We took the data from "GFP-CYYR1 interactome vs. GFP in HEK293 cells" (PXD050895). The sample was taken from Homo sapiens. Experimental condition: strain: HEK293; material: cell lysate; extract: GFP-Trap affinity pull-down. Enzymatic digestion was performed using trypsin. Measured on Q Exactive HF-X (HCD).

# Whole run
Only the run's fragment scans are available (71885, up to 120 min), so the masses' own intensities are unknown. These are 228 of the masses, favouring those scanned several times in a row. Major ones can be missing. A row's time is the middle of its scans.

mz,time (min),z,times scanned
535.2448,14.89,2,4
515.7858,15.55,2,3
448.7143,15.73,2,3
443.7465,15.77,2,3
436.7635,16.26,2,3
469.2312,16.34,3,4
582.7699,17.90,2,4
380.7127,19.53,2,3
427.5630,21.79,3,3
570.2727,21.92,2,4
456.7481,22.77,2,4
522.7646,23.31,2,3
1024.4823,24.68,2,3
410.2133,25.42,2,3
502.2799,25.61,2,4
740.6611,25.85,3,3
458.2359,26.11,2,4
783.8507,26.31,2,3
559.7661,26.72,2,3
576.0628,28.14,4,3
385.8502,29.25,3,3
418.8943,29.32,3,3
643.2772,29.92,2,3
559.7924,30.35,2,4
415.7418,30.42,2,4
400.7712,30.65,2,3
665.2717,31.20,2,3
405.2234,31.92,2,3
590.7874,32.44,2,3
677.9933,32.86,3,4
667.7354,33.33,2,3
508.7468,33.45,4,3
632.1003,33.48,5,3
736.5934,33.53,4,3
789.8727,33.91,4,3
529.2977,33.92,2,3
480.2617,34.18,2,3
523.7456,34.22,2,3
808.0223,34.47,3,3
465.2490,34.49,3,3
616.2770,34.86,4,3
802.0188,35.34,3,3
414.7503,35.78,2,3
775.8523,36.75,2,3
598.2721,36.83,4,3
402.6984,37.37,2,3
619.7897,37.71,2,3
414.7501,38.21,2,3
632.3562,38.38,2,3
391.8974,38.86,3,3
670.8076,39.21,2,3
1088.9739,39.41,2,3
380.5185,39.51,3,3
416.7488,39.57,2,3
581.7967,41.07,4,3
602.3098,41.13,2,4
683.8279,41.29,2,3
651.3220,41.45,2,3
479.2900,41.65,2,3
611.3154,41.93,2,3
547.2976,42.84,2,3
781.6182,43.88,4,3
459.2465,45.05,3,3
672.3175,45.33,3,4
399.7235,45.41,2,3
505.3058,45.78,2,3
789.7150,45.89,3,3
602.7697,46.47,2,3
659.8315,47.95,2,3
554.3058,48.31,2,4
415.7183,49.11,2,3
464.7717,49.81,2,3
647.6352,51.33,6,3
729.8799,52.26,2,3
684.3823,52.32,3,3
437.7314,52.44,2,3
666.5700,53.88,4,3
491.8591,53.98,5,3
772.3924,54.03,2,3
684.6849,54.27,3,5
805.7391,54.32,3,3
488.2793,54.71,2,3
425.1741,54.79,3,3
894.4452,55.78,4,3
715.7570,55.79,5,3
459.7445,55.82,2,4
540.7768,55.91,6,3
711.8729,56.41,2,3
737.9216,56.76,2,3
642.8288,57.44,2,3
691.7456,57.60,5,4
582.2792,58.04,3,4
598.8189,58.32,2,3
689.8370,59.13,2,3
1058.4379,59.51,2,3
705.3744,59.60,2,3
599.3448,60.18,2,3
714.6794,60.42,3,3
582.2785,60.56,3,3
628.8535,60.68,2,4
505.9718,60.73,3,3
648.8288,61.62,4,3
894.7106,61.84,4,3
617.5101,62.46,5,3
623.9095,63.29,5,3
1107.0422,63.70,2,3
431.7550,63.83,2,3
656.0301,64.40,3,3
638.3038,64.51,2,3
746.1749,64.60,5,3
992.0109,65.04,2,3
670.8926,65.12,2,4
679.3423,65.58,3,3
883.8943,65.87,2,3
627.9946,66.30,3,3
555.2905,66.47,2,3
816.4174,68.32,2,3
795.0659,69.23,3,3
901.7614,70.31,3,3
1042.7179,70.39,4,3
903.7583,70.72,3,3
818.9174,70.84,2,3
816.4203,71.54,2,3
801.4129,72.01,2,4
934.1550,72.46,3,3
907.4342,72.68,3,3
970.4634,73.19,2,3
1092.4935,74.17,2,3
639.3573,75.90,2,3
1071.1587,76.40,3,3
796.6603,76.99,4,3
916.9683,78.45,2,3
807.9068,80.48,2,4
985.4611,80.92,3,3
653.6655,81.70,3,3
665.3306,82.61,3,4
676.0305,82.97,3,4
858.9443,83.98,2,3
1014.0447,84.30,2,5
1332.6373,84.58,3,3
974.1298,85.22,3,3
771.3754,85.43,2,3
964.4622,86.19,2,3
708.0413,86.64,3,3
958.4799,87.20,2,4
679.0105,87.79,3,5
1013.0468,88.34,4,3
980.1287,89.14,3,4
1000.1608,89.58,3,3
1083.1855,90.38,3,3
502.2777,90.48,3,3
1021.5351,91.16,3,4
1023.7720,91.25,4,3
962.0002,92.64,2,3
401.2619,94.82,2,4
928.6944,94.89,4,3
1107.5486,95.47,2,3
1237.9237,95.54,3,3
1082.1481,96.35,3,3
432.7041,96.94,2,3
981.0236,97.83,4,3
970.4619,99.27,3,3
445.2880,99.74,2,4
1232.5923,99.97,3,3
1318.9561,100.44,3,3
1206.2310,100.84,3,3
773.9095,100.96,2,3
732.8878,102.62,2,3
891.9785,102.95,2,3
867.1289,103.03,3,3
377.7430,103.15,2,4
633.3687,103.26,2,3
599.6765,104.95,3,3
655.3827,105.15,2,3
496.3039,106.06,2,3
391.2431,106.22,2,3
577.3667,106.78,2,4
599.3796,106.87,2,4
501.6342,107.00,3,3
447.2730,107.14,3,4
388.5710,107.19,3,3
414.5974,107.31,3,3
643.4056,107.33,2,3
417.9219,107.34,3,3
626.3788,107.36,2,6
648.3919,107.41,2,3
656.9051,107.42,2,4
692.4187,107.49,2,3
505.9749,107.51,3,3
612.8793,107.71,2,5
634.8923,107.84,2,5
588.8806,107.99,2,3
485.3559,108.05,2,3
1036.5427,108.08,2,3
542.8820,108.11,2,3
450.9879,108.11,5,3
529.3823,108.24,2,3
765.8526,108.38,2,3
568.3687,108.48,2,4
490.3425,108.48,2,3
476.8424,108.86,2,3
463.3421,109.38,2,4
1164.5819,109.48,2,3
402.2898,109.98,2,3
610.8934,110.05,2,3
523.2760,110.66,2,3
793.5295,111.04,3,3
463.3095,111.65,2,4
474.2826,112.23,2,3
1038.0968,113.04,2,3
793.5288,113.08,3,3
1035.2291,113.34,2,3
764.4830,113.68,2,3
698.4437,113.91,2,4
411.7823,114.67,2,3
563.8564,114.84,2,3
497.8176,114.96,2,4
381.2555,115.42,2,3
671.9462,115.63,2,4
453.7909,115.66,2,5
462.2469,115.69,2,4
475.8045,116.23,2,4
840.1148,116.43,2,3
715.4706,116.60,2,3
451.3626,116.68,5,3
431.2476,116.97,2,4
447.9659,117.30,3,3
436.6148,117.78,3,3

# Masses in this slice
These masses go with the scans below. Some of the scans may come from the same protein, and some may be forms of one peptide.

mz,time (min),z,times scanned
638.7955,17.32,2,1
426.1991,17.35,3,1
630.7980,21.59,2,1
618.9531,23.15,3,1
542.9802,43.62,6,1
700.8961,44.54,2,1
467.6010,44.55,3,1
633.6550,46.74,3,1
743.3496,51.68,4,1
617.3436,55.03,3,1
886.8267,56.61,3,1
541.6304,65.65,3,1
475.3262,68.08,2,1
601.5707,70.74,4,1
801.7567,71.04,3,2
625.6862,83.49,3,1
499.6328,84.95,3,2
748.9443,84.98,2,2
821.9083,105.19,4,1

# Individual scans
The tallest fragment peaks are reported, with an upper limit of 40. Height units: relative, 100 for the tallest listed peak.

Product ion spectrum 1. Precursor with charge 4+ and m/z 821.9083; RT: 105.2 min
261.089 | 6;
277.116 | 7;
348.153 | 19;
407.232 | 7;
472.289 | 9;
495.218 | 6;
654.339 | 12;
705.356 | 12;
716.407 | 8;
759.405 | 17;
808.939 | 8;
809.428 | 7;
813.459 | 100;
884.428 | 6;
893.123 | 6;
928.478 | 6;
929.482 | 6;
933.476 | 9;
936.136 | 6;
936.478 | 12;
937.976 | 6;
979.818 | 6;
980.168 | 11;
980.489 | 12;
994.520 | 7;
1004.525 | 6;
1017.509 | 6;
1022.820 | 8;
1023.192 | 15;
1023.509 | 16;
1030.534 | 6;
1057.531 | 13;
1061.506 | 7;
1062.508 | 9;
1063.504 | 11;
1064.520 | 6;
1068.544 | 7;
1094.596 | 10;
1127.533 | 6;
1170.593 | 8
Putative IDs:
- AFEMEFDLDKALEEVPIHIEDPPFPSLR, high, 99%
Annotated peaks:
261.089 | 6 int(EM);
277.116 | 7 int(FE);
348.153 | 19 b3;
407.232 | 7 y7^2;
472.289 | 9 y4;
495.218 | 6 int(HIED);
654.339 | 12 y11^2;
705.356 | 12 int(PIHIED);
716.407 | 8 y6;
759.405 | 17 y13^2;
808.939 | 8 y14^2;
809.428 | 7 ?;
813.459 | 100 y7;
884.428 | 6 b15^2;
893.123 | 6 y23^3;
928.478 | 6 y8;
929.482 | 6 y16-NH3^2;
933.476 | 9 ?;
936.136 | 6 y24^3;
936.478 | 12 y24^3 isotope;
937.976 | 6 y16^2;
979.818 | 6 y25^3;
980.168 | 11 ?;
980.489 | 12 b17-H2O^2;
994.520 | 7 y17^2;
1004.525 | 6 ?;
1017.509 | 6 ?;
1022.820 | 8 y26^3;
1023.192 | 15 ?;
1023.509 | 16 ?;
1030.534 | 6 ?;
1057.531 | 13 y9;
1061.506 | 7 ?;
1062.508 | 9 ?;
1063.504 | 11 ?;
1064.520 | 6 ?;
1068.544 | 7 ?;
1094.596 | 10 ?;
1127.533 | 6 ?;
1170.593 | 8 y10

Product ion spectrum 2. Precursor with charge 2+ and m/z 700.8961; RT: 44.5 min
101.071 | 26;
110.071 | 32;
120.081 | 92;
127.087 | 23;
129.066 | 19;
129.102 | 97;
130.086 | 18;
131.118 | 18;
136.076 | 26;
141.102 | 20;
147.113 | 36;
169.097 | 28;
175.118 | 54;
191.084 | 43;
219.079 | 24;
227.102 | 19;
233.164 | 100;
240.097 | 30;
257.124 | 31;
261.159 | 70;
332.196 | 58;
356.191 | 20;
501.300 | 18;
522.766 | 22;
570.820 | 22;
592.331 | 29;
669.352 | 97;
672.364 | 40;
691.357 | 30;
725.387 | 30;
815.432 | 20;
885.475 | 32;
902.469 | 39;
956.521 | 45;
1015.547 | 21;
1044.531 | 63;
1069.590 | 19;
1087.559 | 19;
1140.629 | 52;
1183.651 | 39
Putative IDs:
- FIALANVGNPEKK, high, 99%
Annotated peaks:
101.071 | 26 ?;
110.071 | 32 ?;
120.081 | 92 imm F;
127.087 | 23 ?;
129.066 | 19 ?;
129.102 | 97 y1-H2O;
130.086 | 18 y1-NH3;
131.118 | 18 ?;
136.076 | 26 ?;
141.102 | 20 ?;
147.113 | 36 y1;
169.097 | 28 ?;
175.118 | 54 ?;
191.084 | 43 ?;
219.079 | 24 ?;
227.102 | 19 ?;
233.164 | 100 a2;
240.097 | 30 ?;
257.124 | 31 ?;
261.159 | 70 b2;
332.196 | 58 b3;
356.191 | 20 ?;
501.300 | 18 y4;
522.766 | 22 ?;
570.820 | 22 y11^2;
592.331 | 29 ?;
669.352 | 97 ?;
672.364 | 40 y6;
691.357 | 30 ?;
725.387 | 30 ?;
815.432 | 20 ?;
885.475 | 32 y8;
902.469 | 39 ?;
956.521 | 45 y9;
1015.547 | 21 ?;
1044.531 | 63 ?;
1069.590 | 19 y10;
1087.559 | 19 ?;
1140.629 | 52 y11;
1183.651 | 39 ?

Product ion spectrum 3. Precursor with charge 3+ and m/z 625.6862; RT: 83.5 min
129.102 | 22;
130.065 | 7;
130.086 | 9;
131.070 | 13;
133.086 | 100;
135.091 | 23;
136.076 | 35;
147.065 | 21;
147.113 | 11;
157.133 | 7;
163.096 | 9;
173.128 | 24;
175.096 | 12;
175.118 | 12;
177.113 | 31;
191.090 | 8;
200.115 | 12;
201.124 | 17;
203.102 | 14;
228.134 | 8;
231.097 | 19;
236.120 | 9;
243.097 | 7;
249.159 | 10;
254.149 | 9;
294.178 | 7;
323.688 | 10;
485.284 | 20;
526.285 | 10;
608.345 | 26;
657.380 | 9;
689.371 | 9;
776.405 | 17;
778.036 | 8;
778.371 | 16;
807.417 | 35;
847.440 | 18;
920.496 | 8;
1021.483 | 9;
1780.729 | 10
Putative IDs:
- TEVTIIINALGSNTSLTK, fairly high, 90%
Annotated peaks:
129.102 | 22 y1-H2O;
130.065 | 7 ?;
130.086 | 9 y1-NH3;
131.070 | 13 ?;
133.086 | 100 ?;
135.091 | 23 ?;
136.076 | 35 ?;
147.065 | 21 ?;
147.113 | 11 y1;
157.133 | 7 ?;
163.096 | 9 ?;
173.128 | 24 ?;
175.096 | 12 ?;
175.118 | 12 ?;
177.113 | 31 ?;
191.090 | 8 ?;
200.115 | 12 ?;
201.124 | 17 ?;
203.102 | 14 a2;
228.134 | 8 ?;
231.097 | 19 b2;
236.120 | 9 ?;
243.097 | 7 ?;
249.159 | 10 ?;
254.149 | 9 ?;
294.178 | 7 ?;
323.688 | 10 ?;
485.284 | 20 ?;
526.285 | 10 b5-H2O;
608.345 | 26 ?;
657.380 | 9 b6;
689.371 | 9 ?;
776.405 | 17 ?;
778.036 | 8 ?;
778.371 | 16 ?;
807.417 | 35 y8;
847.440 | 18 ?;
920.496 | 8 y9;
1021.483 | 9 ?;
1780.729 | 10 ?

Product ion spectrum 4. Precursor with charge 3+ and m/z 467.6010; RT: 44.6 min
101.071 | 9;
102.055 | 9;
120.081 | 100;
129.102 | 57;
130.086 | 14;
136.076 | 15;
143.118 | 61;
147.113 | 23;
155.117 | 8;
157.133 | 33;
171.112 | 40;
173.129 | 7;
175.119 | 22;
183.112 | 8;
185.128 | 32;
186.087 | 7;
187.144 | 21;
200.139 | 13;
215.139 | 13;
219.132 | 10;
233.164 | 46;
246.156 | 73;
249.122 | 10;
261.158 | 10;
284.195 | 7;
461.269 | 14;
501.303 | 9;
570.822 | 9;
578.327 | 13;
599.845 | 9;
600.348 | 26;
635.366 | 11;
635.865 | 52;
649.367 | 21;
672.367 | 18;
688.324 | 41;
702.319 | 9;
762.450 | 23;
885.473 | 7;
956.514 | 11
The same neutral mass as scan 2, in a different charge state and at about the same time. The peaks in common include that scan's b2, y1, y4, y6, y8, y9 and y11^2.
Putative IDs:
- FIALANVGNPEKK, high, 99%
Annotated peaks:
101.071 | 9 ?;
102.055 | 9 imm E;
120.081 | 100 imm F;
129.102 | 57 y1-H2O;
130.086 | 14 y1-NH3;
136.076 | 15 ?;
143.118 | 61 ?;
147.113 | 23 y1;
155.117 | 8 ?;
157.133 | 33 ?;
171.112 | 40 ?;
173.129 | 7 ?;
175.119 | 22 ?;
183.112 | 8 ?;
185.128 | 32 ?;
186.087 | 7 ?;
187.144 | 21 ?;
200.139 | 13 ?;
215.139 | 13 ?;
219.132 | 10 ?;
233.164 | 46 a2;
246.156 | 73 ?;
249.122 | 10 ?;
261.158 | 10 b2;
284.195 | 7 ?;
461.269 | 14 ?;
501.303 | 9 y4;
570.822 | 9 y11^2;
578.327 | 13 ?;
599.845 | 9 ?;
600.348 | 26 ?;
635.366 | 11 ?;
635.865 | 52 ?;
649.367 | 21 ?;
672.367 | 18 y6;
688.324 | 41 ?;
702.319 | 9 ?;
762.450 | 23 ?;
885.473 | 7 y8;
956.514 | 11 y9
Probable second peptide in the scan: AVLAGQFVK/2 at m/z 466.78, with 171.112 is b2, 284.195 is b3, 578.327 is y5, 649.367 is y6, 762.450 is y7

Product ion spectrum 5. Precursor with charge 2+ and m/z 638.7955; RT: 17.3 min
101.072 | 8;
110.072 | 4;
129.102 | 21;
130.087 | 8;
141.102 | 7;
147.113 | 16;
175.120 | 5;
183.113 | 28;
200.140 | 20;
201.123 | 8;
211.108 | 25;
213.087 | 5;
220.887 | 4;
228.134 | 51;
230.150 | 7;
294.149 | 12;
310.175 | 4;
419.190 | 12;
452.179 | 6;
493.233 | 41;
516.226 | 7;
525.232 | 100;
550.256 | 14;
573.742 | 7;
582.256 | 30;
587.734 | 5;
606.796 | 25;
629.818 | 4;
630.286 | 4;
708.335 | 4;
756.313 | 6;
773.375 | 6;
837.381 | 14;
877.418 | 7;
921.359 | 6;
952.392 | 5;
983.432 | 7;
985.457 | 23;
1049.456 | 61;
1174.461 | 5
Putative IDs:
- INPDEREEM[Oxidation]K, high, 99%
Annotated peaks:
101.072 | 8 ?;
110.072 | 4 ?;
129.102 | 21 y1-H2O;
130.087 | 8 y1-NH3;
141.102 | 7 ?;
147.113 | 16 y1;
175.120 | 5 ?;
183.113 | 28 ?;
200.140 | 20 a2;
201.123 | 8 ?;
211.108 | 25 b2-NH3;
213.087 | 5 int(PD);
220.887 | 4 ?;
228.134 | 51 b2;
230.150 | 7 y2-CH4SO;
294.149 | 12 y2;
310.175 | 4 ?;
419.190 | 12 y6^2;
452.179 | 6 ?;
493.233 | 41 y8-CH4SO^2;
516.226 | 7 y8-H2O^2;
525.232 | 100 y8^2;
550.256 | 14 y9-CH4SO^2;
573.742 | 7 y9-NH3^2;
582.256 | 30 y9^2;
587.734 | 5 ?;
606.796 | 25 prec-CH4SO^2;
629.818 | 4 ?;
630.286 | 4 prec-NH3^2;
708.335 | 4 y5;
756.313 | 6 int(PDEREE);
773.375 | 6 y6-CH4SO;
837.381 | 14 y6;
877.418 | 7 ?;
921.359 | 6 ?;
952.392 | 5 y7;
983.432 | 7 b8;
985.457 | 23 y8-CH4SO;
1049.456 | 61 y8;
1174.461 | 5 ?

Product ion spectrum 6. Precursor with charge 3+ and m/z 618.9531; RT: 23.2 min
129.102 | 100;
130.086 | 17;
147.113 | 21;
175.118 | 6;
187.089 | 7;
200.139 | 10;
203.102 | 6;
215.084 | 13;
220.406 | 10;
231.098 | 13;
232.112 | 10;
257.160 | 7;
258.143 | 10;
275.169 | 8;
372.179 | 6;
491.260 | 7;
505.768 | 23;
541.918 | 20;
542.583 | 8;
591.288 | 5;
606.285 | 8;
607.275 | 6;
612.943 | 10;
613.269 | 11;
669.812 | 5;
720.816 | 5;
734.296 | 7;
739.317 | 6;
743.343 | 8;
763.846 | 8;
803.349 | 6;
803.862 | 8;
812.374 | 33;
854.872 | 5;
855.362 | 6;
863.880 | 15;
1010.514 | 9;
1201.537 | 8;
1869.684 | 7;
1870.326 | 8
Putative IDs:
- KCPSTHSEELHDCIQK, high, 99%
Annotated peaks:
129.102 | 100 y1-H2O;
130.086 | 17 y1-NH3;
147.113 | 21 y1;
175.118 | 6 ?;
187.089 | 7 ?;
200.139 | 10 ?;
203.102 | 6 ?;
215.084 | 13 b2-NH3;
220.406 | 10 ?;
231.098 | 13 ?;
232.112 | 10 b2;
257.160 | 7 y2-H2O;
258.143 | 10 y2-NH3;
275.169 | 8 y2;
372.179 | 6 y6^2;
491.260 | 7 y4;
505.768 | 23 ?;
541.918 | 20 y14^3;
542.583 | 8 ?;
591.288 | 5 ?;
606.285 | 8 y5;
607.275 | 6 ?;
612.943 | 10 prec-H2O^3;
613.269 | 11 prec-NH3^3;
669.812 | 5 y11^2;
720.816 | 5 ?;
734.296 | 7 b13^2;
739.317 | 6 ?;
743.343 | 8 y6;
763.846 | 8 y13^2;
803.349 | 6 ?;
803.862 | 8 y14-NH3^2;
812.374 | 33 y14^2;
854.872 | 5 b15^2;
855.362 | 6 y15-NH3^2;
863.880 | 15 y15^2;
1010.514 | 9 ?;
1201.537 | 8 y10;
1869.684 | 7 ?;
1870.326 | 8 ?

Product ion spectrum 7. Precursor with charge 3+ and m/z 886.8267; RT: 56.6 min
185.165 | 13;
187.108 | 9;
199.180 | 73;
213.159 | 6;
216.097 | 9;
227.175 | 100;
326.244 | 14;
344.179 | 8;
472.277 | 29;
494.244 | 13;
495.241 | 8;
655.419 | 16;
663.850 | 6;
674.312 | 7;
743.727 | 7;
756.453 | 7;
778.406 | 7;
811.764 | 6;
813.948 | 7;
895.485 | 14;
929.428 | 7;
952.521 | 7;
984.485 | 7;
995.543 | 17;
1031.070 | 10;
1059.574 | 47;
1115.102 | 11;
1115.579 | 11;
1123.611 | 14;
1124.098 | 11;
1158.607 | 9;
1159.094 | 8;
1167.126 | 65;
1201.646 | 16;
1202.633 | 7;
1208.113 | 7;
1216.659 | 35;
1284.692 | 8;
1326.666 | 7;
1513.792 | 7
Putative IDs:
- LLVSQGASIYIENKEEKTPLQVAK, fairly high, 90%
Annotated peaks:
185.165 | 13 int(LV-CO);
187.108 | 9 int(VS);
199.180 | 73 a2;
213.159 | 6 int(LV);
216.097 | 9 int(SQ);
227.175 | 100 b2;
326.244 | 14 b3;
344.179 | 8 ?;
472.277 | 29 ?;
494.244 | 13 ?;
495.241 | 8 ?;
655.419 | 16 y6;
663.850 | 6 ?;
674.312 | 7 ?;
743.727 | 7 ?;
756.453 | 7 y7;
778.406 | 7 ?;
811.764 | 6 ?;
813.948 | 7 y14^2;
895.485 | 14 y15^2;
929.428 | 7 ?;
952.521 | 7 ?;
984.485 | 7 ?;
995.543 | 17 y17^2;
1031.070 | 10 y18^2;
1059.574 | 47 y19^2;
1115.102 | 11 y20-NH3^2;
1115.579 | 11 ?;
1123.611 | 14 y20^2;
1124.098 | 11 ?;
1158.607 | 9 y21-NH3^2;
1159.094 | 8 ?;
1167.126 | 65 y21^2;
1201.646 | 16 ?;
1202.633 | 7 ?;
1208.113 | 7 ?;
1216.659 | 35 y22^2;
1284.692 | 8 ?;
1326.666 | 7 ?;
1513.792 | 7 y13

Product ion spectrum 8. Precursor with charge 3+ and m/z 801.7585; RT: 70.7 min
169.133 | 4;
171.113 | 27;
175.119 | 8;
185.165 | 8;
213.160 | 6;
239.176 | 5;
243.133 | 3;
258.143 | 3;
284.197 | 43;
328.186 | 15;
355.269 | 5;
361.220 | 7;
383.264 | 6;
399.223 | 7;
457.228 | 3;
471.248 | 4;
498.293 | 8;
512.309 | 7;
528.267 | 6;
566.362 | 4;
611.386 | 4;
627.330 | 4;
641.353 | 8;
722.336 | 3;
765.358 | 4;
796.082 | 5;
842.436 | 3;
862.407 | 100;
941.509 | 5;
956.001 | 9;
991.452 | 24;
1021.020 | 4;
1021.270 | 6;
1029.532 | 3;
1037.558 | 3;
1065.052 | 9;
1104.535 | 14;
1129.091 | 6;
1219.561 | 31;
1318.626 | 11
Putative IDs:
- SNRLEELVLENAGLRTDFAQK, fairly high, 90%
Annotated peaks:
169.133 | 4 ?;
171.113 | 27 ?;
175.119 | 8 ?;
185.165 | 8 ?;
213.160 | 6 ?;
239.176 | 5 ?;
243.133 | 3 ?;
258.143 | 3 y2-NH3;
284.197 | 43 ?;
328.186 | 15 ?;
355.269 | 5 ?;
361.220 | 7 ?;
383.264 | 6 ?;
399.223 | 7 ?;
457.228 | 3 ?;
471.248 | 4 ?;
498.293 | 8 ?;
512.309 | 7 ?;
528.267 | 6 ?;
566.362 | 4 ?;
611.386 | 4 ?;
627.330 | 4 ?;
641.353 | 8 ?;
722.336 | 3 ?;
765.358 | 4 ?;
796.082 | 5 prec-NH3^3;
842.436 | 3 b7;
862.407 | 100 ?;
941.509 | 5 b8;
956.001 | 9 b17^2;
991.452 | 24 ?;
1021.020 | 4 b18-NH3^2;
1021.270 | 6 ?;
1029.532 | 3 b18^2;
1037.558 | 3 b9-NH3;
1065.052 | 9 b19^2;
1104.535 | 14 ?;
1129.091 | 6 b20^2;
1219.561 | 31 ?;
1318.626 | 11 ?
Probable second peptide in the scan: AVLVDLEPGTMDSVR/2 at m/z 801.41, with 171.113 is b2, 175.119 is y1, 284.197 is b3, 361.220 is y3, 383.264 is b4, 498.293 is b5, 765.358 is y7, 862.407 is y8, 991.452 is y9, 1104.535 is y10, 1219.561 is y11, 1318.626 is y12

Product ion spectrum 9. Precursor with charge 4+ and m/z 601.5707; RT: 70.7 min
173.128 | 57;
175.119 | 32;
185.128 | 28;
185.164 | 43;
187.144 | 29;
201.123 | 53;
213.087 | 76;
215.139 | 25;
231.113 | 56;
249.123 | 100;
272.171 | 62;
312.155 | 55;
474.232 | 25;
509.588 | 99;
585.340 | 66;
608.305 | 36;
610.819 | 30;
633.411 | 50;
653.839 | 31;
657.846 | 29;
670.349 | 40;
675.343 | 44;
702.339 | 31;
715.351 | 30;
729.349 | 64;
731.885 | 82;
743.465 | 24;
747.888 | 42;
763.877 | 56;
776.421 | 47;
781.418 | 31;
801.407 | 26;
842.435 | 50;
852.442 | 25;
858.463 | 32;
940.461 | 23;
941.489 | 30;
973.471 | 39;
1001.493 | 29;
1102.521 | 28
Putative IDs:
- SNRLEELVLENAGLRTDFAQK, fairly high, 90%
Annotated peaks:
173.128 | 57 ?;
175.119 | 32 ?;
185.128 | 28 ?;
185.164 | 43 ?;
187.144 | 29 ?;
201.123 | 53 ?;
213.087 | 76 ?;
215.139 | 25 ?;
231.113 | 56 ?;
249.123 | 100 ?;
272.171 | 62 ?;
312.155 | 55 ?;
474.232 | 25 ?;
509.588 | 99 ?;
585.340 | 66 ?;
608.305 | 36 y5;
610.819 | 30 y11^2;
633.411 | 50 ?;
653.839 | 31 ?;
657.846 | 29 ?;
670.349 | 40 ?;
675.343 | 44 y12^2;
702.339 | 31 ?;
715.351 | 30 ?;
729.349 | 64 b6;
731.885 | 82 y13^2;
743.465 | 24 ?;
747.888 | 42 ?;
763.877 | 56 ?;
776.421 | 47 ?;
781.418 | 31 y14^2;
801.407 | 26 ?;
842.435 | 50 b7;
852.442 | 25 ?;
858.463 | 32 ?;
940.461 | 23 ?;
941.489 | 30 ?;
973.471 | 39 ?;
1001.493 | 29 ?;
1102.521 | 28 ?

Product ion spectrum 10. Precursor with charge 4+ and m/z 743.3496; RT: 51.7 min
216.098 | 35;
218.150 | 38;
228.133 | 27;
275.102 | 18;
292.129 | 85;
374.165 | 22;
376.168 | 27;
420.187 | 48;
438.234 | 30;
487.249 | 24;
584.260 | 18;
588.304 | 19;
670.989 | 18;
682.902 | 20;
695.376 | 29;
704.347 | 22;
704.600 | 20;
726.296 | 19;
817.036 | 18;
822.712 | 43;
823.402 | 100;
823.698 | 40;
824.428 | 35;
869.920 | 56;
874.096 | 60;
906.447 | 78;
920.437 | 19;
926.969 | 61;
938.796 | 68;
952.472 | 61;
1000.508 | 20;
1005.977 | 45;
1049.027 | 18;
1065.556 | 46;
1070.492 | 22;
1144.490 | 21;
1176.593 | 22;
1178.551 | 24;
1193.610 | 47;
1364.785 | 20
Putative IDs:
- ASTNIQDTEGNTPLHLACDEERVEEAK, fairly high, 90%
Annotated peaks:
216.098 | 35 ?;
218.150 | 38 y2;
228.133 | 27 ?;
275.102 | 18 ?;
292.129 | 85 ?;
374.165 | 22 b4;
376.168 | 27 ?;
420.187 | 48 ?;
438.234 | 30 ?;
487.249 | 24 b5;
584.260 | 18 ?;
588.304 | 19 ?;
670.989 | 18 y18^3;
682.902 | 20 ?;
695.376 | 29 ?;
704.347 | 22 ?;
704.600 | 20 ?;
726.296 | 19 ?;
817.036 | 18 ?;
822.712 | 43 ?;
823.402 | 100 ?;
823.698 | 40 ?;
824.428 | 35 ?;
869.920 | 56 y15^2;
874.096 | 60 ?;
906.447 | 78 ?;
920.437 | 19 y16^2;
926.969 | 61 ?;
938.796 | 68 ?;
952.472 | 61 ?;
1000.508 | 20 ?;
1005.977 | 45 y18^2;
1049.027 | 18 ?;
1065.556 | 46 ?;
1070.492 | 22 y19^2;
1144.490 | 21 ?;
1176.593 | 22 ?;
1178.551 | 24 y21^2;
1193.610 | 47 ?;
1364.785 | 20 ?

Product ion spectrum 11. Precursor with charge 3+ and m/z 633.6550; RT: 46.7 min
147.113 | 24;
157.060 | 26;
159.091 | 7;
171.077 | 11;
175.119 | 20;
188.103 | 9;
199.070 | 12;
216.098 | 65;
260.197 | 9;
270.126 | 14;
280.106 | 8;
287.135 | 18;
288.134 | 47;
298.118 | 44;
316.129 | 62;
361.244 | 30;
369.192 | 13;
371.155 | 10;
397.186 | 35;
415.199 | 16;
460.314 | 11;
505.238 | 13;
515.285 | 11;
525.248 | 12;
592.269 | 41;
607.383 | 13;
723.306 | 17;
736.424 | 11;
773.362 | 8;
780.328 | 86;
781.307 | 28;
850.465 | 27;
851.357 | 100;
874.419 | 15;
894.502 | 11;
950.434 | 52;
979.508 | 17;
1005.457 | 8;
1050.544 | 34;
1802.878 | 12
Putative IDs:
- SERPPTILMTEEPSSPK, fairly high, 90%
Annotated peaks:
147.113 | 24 y1;
157.060 | 26 ?;
159.091 | 7 ?;
171.077 | 11 ?;
175.119 | 20 ?;
188.103 | 9 ?;
199.070 | 12 b2-H2O;
216.098 | 65 ?;
260.197 | 9 ?;
270.126 | 14 ?;
280.106 | 8 ?;
287.135 | 18 ?;
288.134 | 47 ?;
298.118 | 44 ?;
316.129 | 62 ?;
361.244 | 30 ?;
369.192 | 13 ?;
371.155 | 10 ?;
397.186 | 35 ?;
415.199 | 16 ?;
460.314 | 11 ?;
505.238 | 13 ?;
515.285 | 11 y5;
525.248 | 12 ?;
592.269 | 41 ?;
607.383 | 13 ?;
723.306 | 17 ?;
736.424 | 11 ?;
773.362 | 8 y7;
780.328 | 86 ?;
781.307 | 28 ?;
850.465 | 27 ?;
851.357 | 100 ?;
874.419 | 15 y8;
894.502 | 11 b8;
950.434 | 52 ?;
979.508 | 17 ?;
1005.457 | 8 y9;
1050.544 | 34 ?;
1802.878 | 12 ?
Probable second peptide in the scan: TNAENEFVTIK/2 at m/z 633.32, with 216.098 is b2, 260.197 is y2, 287.135 is b3, 361.244 is y3, 460.314 is y4, 607.383 is y5, 736.424 is y6, 850.465 is y7, 979.508 is y8, 1050.544 is y9

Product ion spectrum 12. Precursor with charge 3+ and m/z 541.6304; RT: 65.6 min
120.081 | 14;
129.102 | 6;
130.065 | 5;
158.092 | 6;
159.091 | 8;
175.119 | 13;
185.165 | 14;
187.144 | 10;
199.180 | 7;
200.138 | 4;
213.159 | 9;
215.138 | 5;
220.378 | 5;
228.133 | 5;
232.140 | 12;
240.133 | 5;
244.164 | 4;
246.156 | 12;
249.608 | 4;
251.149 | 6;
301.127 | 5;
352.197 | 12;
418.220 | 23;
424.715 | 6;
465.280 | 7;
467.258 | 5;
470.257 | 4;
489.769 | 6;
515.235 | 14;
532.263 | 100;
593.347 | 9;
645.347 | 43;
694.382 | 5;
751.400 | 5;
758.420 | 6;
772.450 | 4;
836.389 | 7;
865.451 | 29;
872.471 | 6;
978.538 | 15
Putative IDs:
- TLHLQTGNLLNWGR, high, 99%
Annotated peaks:
120.081 | 14 ?;
129.102 | 6 ?;
130.065 | 5 ?;
158.092 | 6 y1-NH3;
159.091 | 8 imm W;
175.119 | 13 y1;
185.165 | 14 ?;
187.144 | 10 a2;
199.180 | 7 ?;
200.138 | 4 int(NL-CO);
213.159 | 9 ?;
215.138 | 5 b2;
220.378 | 5 ?;
228.133 | 5 int(NL);
232.140 | 12 y2;
240.133 | 5 ?;
244.164 | 4 ?;
246.156 | 12 ?;
249.608 | 4 ?;
251.149 | 6 int(LH);
301.127 | 5 int(NW);
352.197 | 12 b3;
418.220 | 23 y3;
424.715 | 6 b8-NH3^2;
465.280 | 7 b4;
467.258 | 5 ?;
470.257 | 4 ?;
489.769 | 6 b9^2;
515.235 | 14 y4-NH3;
532.263 | 100 y4;
593.347 | 9 b5;
645.347 | 43 y5;
694.382 | 5 b6;
751.400 | 5 b7;
758.420 | 6 y6;
772.450 | 4 ?;
836.389 | 7 ?;
865.451 | 29 b8;
872.471 | 6 y7;
978.538 | 15 b9

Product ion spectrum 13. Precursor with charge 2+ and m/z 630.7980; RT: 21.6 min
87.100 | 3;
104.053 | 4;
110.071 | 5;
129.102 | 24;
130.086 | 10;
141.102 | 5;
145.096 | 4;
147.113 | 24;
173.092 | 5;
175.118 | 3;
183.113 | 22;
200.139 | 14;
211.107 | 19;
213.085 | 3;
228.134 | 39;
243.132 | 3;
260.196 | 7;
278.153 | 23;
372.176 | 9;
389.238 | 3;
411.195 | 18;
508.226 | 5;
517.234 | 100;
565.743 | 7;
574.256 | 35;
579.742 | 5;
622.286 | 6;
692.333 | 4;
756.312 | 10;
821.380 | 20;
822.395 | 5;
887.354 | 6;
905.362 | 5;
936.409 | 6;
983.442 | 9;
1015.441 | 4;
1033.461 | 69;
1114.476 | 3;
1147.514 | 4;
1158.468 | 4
Compared with scan 5, this peptide measures about 15.99 Da lighter. Shared peaks include that scan's b2, b8 and y1. Moved by the same mass, divided by the ion's charge: scan 5's y2 to 278.153, y5 to 692.333, y6 to 821.380, y6^2 to 411.195, y7 to 936.409.
Putative IDs:
- INPDEREEMK, high, 99%
Annotated peaks:
87.100 | 3 ?;
104.053 | 4 imm M;
110.071 | 5 ?;
129.102 | 24 y1-H2O;
130.086 | 10 y1-NH3;
141.102 | 5 ?;
145.096 | 4 ?;
147.113 | 24 y1;
173.092 | 5 ?;
175.118 | 3 ?;
183.113 | 22 ?;
200.139 | 14 a2;
211.107 | 19 b2-NH3;
213.085 | 3 int(PD);
228.134 | 39 b2;
243.132 | 3 ?;
260.196 | 7 ?;
278.153 | 23 y2;
372.176 | 9 ?;
389.238 | 3 ?;
411.195 | 18 y6^2;
508.226 | 5 y8-H2O^2;
517.234 | 100 y8^2;
565.743 | 7 y9-NH3^2;
574.256 | 35 y9^2;
579.742 | 5 ?;
622.286 | 6 prec-NH3^2;
692.333 | 4 y5;
756.312 | 10 int(PDEREE);
821.380 | 20 y6;
822.395 | 5 ?;
887.354 | 6 ?;
905.362 | 5 ?;
936.409 | 6 y7;
983.442 | 9 b8;
1015.441 | 4 y8-H2O;
1033.461 | 69 y8;
1114.476 | 3 b9;
1147.514 | 4 y9;
1158.468 | 4 ?

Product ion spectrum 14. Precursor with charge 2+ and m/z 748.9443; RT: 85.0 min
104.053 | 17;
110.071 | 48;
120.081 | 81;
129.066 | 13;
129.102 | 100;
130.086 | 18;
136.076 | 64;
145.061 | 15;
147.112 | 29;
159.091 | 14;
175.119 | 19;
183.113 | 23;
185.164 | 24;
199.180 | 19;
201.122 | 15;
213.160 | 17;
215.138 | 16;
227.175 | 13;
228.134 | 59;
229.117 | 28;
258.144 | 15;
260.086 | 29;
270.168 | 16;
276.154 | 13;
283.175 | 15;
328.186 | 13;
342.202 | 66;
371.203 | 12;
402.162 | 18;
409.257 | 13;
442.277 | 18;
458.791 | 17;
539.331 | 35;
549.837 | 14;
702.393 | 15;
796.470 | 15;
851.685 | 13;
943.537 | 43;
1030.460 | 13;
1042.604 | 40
Putative IDs:
- IDLIVFVVNLHSK, high, 99%
Annotated peaks:
104.053 | 17 ?;
110.071 | 48 imm H;
120.081 | 81 imm F;
129.066 | 13 ?;
129.102 | 100 y1-H2O;
130.086 | 18 y1-NH3;
136.076 | 64 ?;
145.061 | 15 ?;
147.112 | 29 y1;
159.091 | 14 ?;
175.119 | 19 ?;
183.113 | 23 ?;
185.164 | 24 ?;
199.180 | 19 ?;
201.122 | 15 a2;
213.160 | 17 ?;
215.138 | 16 ?;
227.175 | 13 ?;
228.134 | 59 ?;
229.117 | 28 b2;
258.144 | 15 ?;
260.086 | 29 ?;
270.168 | 16 ?;
276.154 | 13 ?;
283.175 | 15 ?;
328.186 | 13 ?;
342.202 | 66 b3;
371.203 | 12 y3;
402.162 | 18 ?;
409.257 | 13 ?;
442.277 | 18 ?;
458.791 | 17 ?;
539.331 | 35 ?;
549.837 | 14 ?;
702.393 | 15 ?;
796.470 | 15 y7;
851.685 | 13 ?;
943.537 | 43 y8;
1030.460 | 13 ?;
1042.604 | 40 y9

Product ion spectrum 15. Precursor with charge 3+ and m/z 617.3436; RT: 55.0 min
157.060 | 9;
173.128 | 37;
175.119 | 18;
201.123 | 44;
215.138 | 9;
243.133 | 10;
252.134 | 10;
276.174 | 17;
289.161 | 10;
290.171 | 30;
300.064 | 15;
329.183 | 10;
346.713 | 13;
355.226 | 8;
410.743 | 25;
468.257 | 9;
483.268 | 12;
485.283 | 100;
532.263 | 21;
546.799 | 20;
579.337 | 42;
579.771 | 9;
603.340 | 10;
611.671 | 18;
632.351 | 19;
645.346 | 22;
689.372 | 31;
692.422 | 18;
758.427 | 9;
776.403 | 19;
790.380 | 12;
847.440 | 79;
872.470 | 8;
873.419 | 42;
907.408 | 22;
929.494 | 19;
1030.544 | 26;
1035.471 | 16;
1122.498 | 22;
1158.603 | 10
Relative to scan 12, the neutral mass is about 227.14 Da heavier. Shared peaks include that scan's y1, y4, y5, y6 and y7. Shifted by that mass, divided by the ion's charge: that scan's b3 to 579.337 (b5 here), b4 to 692.422 (b6 here), b9^2 to 603.340 (b11^2 here).
Putative IDs:
- ARTLHLQTGNLLNWGR, high, 99%
Annotated peaks:
157.060 | 9 ?;
173.128 | 37 ?;
175.119 | 18 y1;
201.123 | 44 ?;
215.138 | 9 ?;
243.133 | 10 ?;
252.134 | 10 ?;
276.174 | 17 ?;
289.161 | 10 ?;
290.171 | 30 b5^2;
300.064 | 15 ?;
329.183 | 10 ?;
346.713 | 13 b6^2;
355.226 | 8 ?;
410.743 | 25 b7^2;
468.257 | 9 ?;
483.268 | 12 ?;
485.283 | 100 ?;
532.263 | 21 y4;
546.799 | 20 b10^2;
579.337 | 42 b5;
579.771 | 9 ?;
603.340 | 10 b11^2;
611.671 | 18 prec-NH3^3;
632.351 | 19 ?;
645.346 | 22 y5;
689.372 | 31 ?;
692.422 | 18 b6;
758.427 | 9 y6;
776.403 | 19 ?;
790.380 | 12 ?;
847.440 | 79 ?;
872.470 | 8 y7;
873.419 | 42 ?;
907.408 | 22 ?;
929.494 | 19 y8;
1030.544 | 26 y9;
1035.471 | 16 ?;
1122.498 | 22 ?;
1158.603 | 10 y10

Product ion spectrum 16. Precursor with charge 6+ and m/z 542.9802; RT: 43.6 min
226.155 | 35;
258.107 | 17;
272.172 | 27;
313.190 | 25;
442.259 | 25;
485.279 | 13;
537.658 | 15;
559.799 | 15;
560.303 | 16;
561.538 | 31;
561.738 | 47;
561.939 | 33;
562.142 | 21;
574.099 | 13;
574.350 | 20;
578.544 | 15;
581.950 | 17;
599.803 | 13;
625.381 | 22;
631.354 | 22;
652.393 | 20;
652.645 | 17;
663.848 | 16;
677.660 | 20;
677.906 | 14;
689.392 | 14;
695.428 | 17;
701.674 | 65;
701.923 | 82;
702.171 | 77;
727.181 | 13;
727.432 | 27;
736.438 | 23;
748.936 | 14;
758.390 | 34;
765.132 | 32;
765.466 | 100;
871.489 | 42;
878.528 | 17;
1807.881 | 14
Putative IDs:
- SSSSTPTSPKPLLQSPKPSLAARPVIPQKPR, low, 60%
Annotated peaks:
226.155 | 35 ?;
258.107 | 17 ?;
272.172 | 27 y2;
313.190 | 25 y5^2;
442.259 | 25 ?;
485.279 | 13 ?;
537.658 | 15 ?;
559.799 | 15 ?;
560.303 | 16 ?;
561.538 | 31 ?;
561.738 | 47 ?;
561.939 | 33 ?;
562.142 | 21 ?;
574.099 | 13 ?;
574.350 | 20 ?;
578.544 | 15 ?;
581.950 | 17 ?;
599.803 | 13 ?;
625.381 | 22 y5;
631.354 | 22 ?;
652.393 | 20 ?;
652.645 | 17 ?;
663.848 | 16 ?;
677.660 | 20 ?;
677.906 | 14 ?;
689.392 | 14 ?;
695.428 | 17 ?;
701.674 | 65 ?;
701.923 | 82 ?;
702.171 | 77 ?;
727.181 | 13 ?;
727.432 | 27 ?;
736.438 | 23 ?;
748.936 | 14 ?;
758.390 | 34 ?;
765.132 | 32 y21^3;
765.466 | 100 y14^2;
871.489 | 42 ?;
878.528 | 17 ?;
1807.881 | 14 ?

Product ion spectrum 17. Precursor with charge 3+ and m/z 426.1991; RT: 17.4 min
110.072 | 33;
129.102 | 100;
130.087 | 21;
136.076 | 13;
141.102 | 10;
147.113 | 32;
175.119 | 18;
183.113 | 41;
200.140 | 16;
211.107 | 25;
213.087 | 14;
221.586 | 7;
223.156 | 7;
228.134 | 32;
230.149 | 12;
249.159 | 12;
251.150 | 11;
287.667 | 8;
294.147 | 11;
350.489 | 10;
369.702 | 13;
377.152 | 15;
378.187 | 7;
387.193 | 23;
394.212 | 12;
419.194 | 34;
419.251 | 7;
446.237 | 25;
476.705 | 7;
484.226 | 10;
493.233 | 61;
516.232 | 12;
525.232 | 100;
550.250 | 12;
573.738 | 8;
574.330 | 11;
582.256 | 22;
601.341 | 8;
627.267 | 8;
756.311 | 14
Same neutral mass as scan 5, in a different charge state and at about the same time. The peaks in common include scan 5's b2, y1, y2, y6^2, y8^2 and y9^2.
Putative IDs:
- INPDEREEM[Oxidation]K, high, 99%
Annotated peaks:
110.072 | 33 ?;
129.102 | 100 y1-H2O;
130.087 | 21 y1-NH3;
136.076 | 13 ?;
141.102 | 10 ?;
147.113 | 32 y1;
175.119 | 18 ?;
183.113 | 41 ?;
200.140 | 16 a2;
211.107 | 25 b2-NH3;
213.087 | 14 ?;
221.586 | 7 ?;
223.156 | 7 ?;
228.134 | 32 b2;
230.149 | 12 y2-CH4SO;
249.159 | 12 ?;
251.150 | 11 ?;
287.667 | 8 ?;
294.147 | 11 y2;
350.489 | 10 y8^3;
369.702 | 13 ?;
377.152 | 15 ?;
378.187 | 7 ?;
387.193 | 23 y6-CH4SO^2;
394.212 | 12 ?;
419.194 | 34 y6^2;
419.251 | 7 ?;
446.237 | 25 ?;
476.705 | 7 y7^2;
484.226 | 10 ?;
493.233 | 61 y8-CH4SO^2;
516.232 | 12 y8-H2O^2;
525.232 | 100 y8^2;
550.250 | 12 y9-CH4SO^2;
573.738 | 8 y9-NH3^2;
574.330 | 11 ?;
582.256 | 22 y9^2;
601.341 | 8 ?;
627.267 | 8 ?;
756.311 | 14 int(PDEREE)

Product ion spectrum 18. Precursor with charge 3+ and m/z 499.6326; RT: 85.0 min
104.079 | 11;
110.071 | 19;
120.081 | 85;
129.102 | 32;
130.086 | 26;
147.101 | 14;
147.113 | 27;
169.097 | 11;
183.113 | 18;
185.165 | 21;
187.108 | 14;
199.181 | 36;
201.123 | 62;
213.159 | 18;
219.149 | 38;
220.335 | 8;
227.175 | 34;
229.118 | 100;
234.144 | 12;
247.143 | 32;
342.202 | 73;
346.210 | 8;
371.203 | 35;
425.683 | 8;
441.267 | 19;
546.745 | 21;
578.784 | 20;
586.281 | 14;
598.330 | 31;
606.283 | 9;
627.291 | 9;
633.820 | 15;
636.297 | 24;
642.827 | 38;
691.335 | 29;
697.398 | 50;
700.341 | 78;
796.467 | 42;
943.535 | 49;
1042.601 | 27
Same neutral mass as scan 14, at another charge and at about the same time. Recurring here: that scan's b2, b3, y1, y3, y7, y8 and y9.
Putative IDs:
- IDLIVFVVNLHSK, high, 99%
Annotated peaks:
104.079 | 11 ?;
110.071 | 19 imm H;
120.081 | 85 imm F;
129.102 | 32 y1-H2O;
130.086 | 26 y1-NH3;
147.101 | 14 ?;
147.113 | 27 y1;
169.097 | 11 ?;
183.113 | 18 ?;
185.165 | 21 int(IV-CO);
187.108 | 14 ?;
199.181 | 36 int(LI-CO);
201.123 | 62 a2;
213.159 | 18 int(IV);
219.149 | 38 int(VF-CO);
220.335 | 8 ?;
227.175 | 34 int(LI);
229.118 | 100 b2;
234.144 | 12 y2;
247.143 | 32 int(VF);
342.202 | 73 b3;
346.210 | 8 int(VFV);
371.203 | 35 y3;
425.683 | 8 ?;
441.267 | 19 int(DLIV);
546.745 | 21 ?;
578.784 | 20 ?;
586.281 | 14 ?;
598.330 | 31 y5;
606.283 | 9 ?;
627.291 | 9 ?;
633.820 | 15 ?;
636.297 | 24 ?;
642.827 | 38 ?;
691.335 | 29 ?;
697.398 | 50 y6;
700.341 | 78 ?;
796.467 | 42 y7;
943.535 | 49 y8;
1042.601 | 27 y9

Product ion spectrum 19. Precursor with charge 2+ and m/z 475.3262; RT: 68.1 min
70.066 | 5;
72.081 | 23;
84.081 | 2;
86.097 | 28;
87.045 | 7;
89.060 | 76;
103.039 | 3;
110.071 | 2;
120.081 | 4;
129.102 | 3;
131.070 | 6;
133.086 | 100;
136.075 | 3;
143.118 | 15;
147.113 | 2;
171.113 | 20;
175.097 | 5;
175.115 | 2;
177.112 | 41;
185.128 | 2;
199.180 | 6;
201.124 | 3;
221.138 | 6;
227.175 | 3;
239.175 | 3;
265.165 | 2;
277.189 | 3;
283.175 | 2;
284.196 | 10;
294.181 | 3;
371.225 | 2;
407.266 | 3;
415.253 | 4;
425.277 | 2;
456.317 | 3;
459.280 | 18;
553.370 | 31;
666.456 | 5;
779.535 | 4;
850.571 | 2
Putative IDs:
- VALLPPVLK, high, 99%
Annotated peaks:
70.066 | 5 imm P;
72.081 | 23 imm V;
84.081 | 2 imm K-NH3;
86.097 | 28 imm L/I;
87.045 | 7 ?;
89.060 | 76 ?;
103.039 | 3 ?;
110.071 | 2 ?;
120.081 | 4 ?;
129.102 | 3 y1-H2O;
131.070 | 6 ?;
133.086 | 100 ?;
136.075 | 3 ?;
143.118 | 15 a2;
147.113 | 2 y1;
171.113 | 20 b2;
175.097 | 5 ?;
175.115 | 2 ?;
177.112 | 41 ?;
185.128 | 2 ?;
199.180 | 6 ?;
201.124 | 3 ?;
221.138 | 6 ?;
227.175 | 3 ?;
239.175 | 3 ?;
265.165 | 2 ?;
277.189 | 3 y5^2;
283.175 | 2 ?;
284.196 | 10 b3;
294.181 | 3 int(PPV);
371.225 | 2 ?;
407.266 | 3 int(LPPV);
415.253 | 4 ?;
425.277 | 2 ?;
456.317 | 3 y4;
459.280 | 18 ?;
553.370 | 31 y5;
666.456 | 5 y6;
779.535 | 4 y7;
850.571 | 2 y8

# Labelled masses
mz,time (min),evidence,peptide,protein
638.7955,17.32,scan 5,INPDEREEM[Oxidation]K,GCLM
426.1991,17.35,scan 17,INPDEREEM[Oxidation]K,GCLM
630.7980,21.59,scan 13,INPDEREEMK,GCLM
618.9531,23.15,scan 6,KCPSTHSEELHDCIQK,GCLM
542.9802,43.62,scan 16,SSSSTPTSPKPLLQSPKPSLAARPVIPQKPR (uncertain),"CARMIL1, if the peptide is right"
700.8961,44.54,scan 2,FIALANVGNPEKK,CWF19L1
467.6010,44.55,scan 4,FIALANVGNPEKK,CWF19L1
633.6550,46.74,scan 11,SERPPTILMTEEPSSPK,CARMIL1
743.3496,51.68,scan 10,ASTNIQDTEGNTPLHLACDEERVEEAK,PSMD10
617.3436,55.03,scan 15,ARTLHLQTGNLLNWGR,GCLM
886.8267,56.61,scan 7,LLVSQGASIYIENKEEKTPLQVAK,PSMD10
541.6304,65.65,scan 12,TLHLQTGNLLNWGR,GCLM
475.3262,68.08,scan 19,VALLPPVLK,CARMIL1
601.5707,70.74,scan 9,SNRLEELVLENAGLRTDFAQK,CARMIL1
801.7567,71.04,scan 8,SNRLEELVLENAGLRTDFAQK,CARMIL1
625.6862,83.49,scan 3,TEVTIIINALGSNTSLTK,CARMIL1
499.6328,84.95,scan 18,IDLIVFVVNLHSK,CENPM
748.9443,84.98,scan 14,IDLIVFVVNLHSK,CENPM
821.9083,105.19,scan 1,AFEMEFDLDKALEEVPIHIEDPPFPSLR,CARMIL1

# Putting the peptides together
- Scans 1, 3, 8, 9, 11 and 19: 5 peptides of F-actin-uncapping protein LRRC16A (CARMIL1, Q5VZK9). These scans cover residues 245-265, 558-575, 935-962, 1080-1096 and 1294-1302 of its 1371 residues. Scan 16 may belong here too.
- Scans 5, 6, 12, 13, 15 and 17: 4 peptides of Glutamate--cysteine ligase regulatory subunit (GCLM, P48507). These scans cover residues 15-30, 34-49 and 81-90 of its 274 residues.
- Scans 7 and 10: 2 peptides of 26S proteasome non-ATPase regulatory subunit 10 (PSMD10, O75832). These scans cover residues 163-213 of its 226 residues.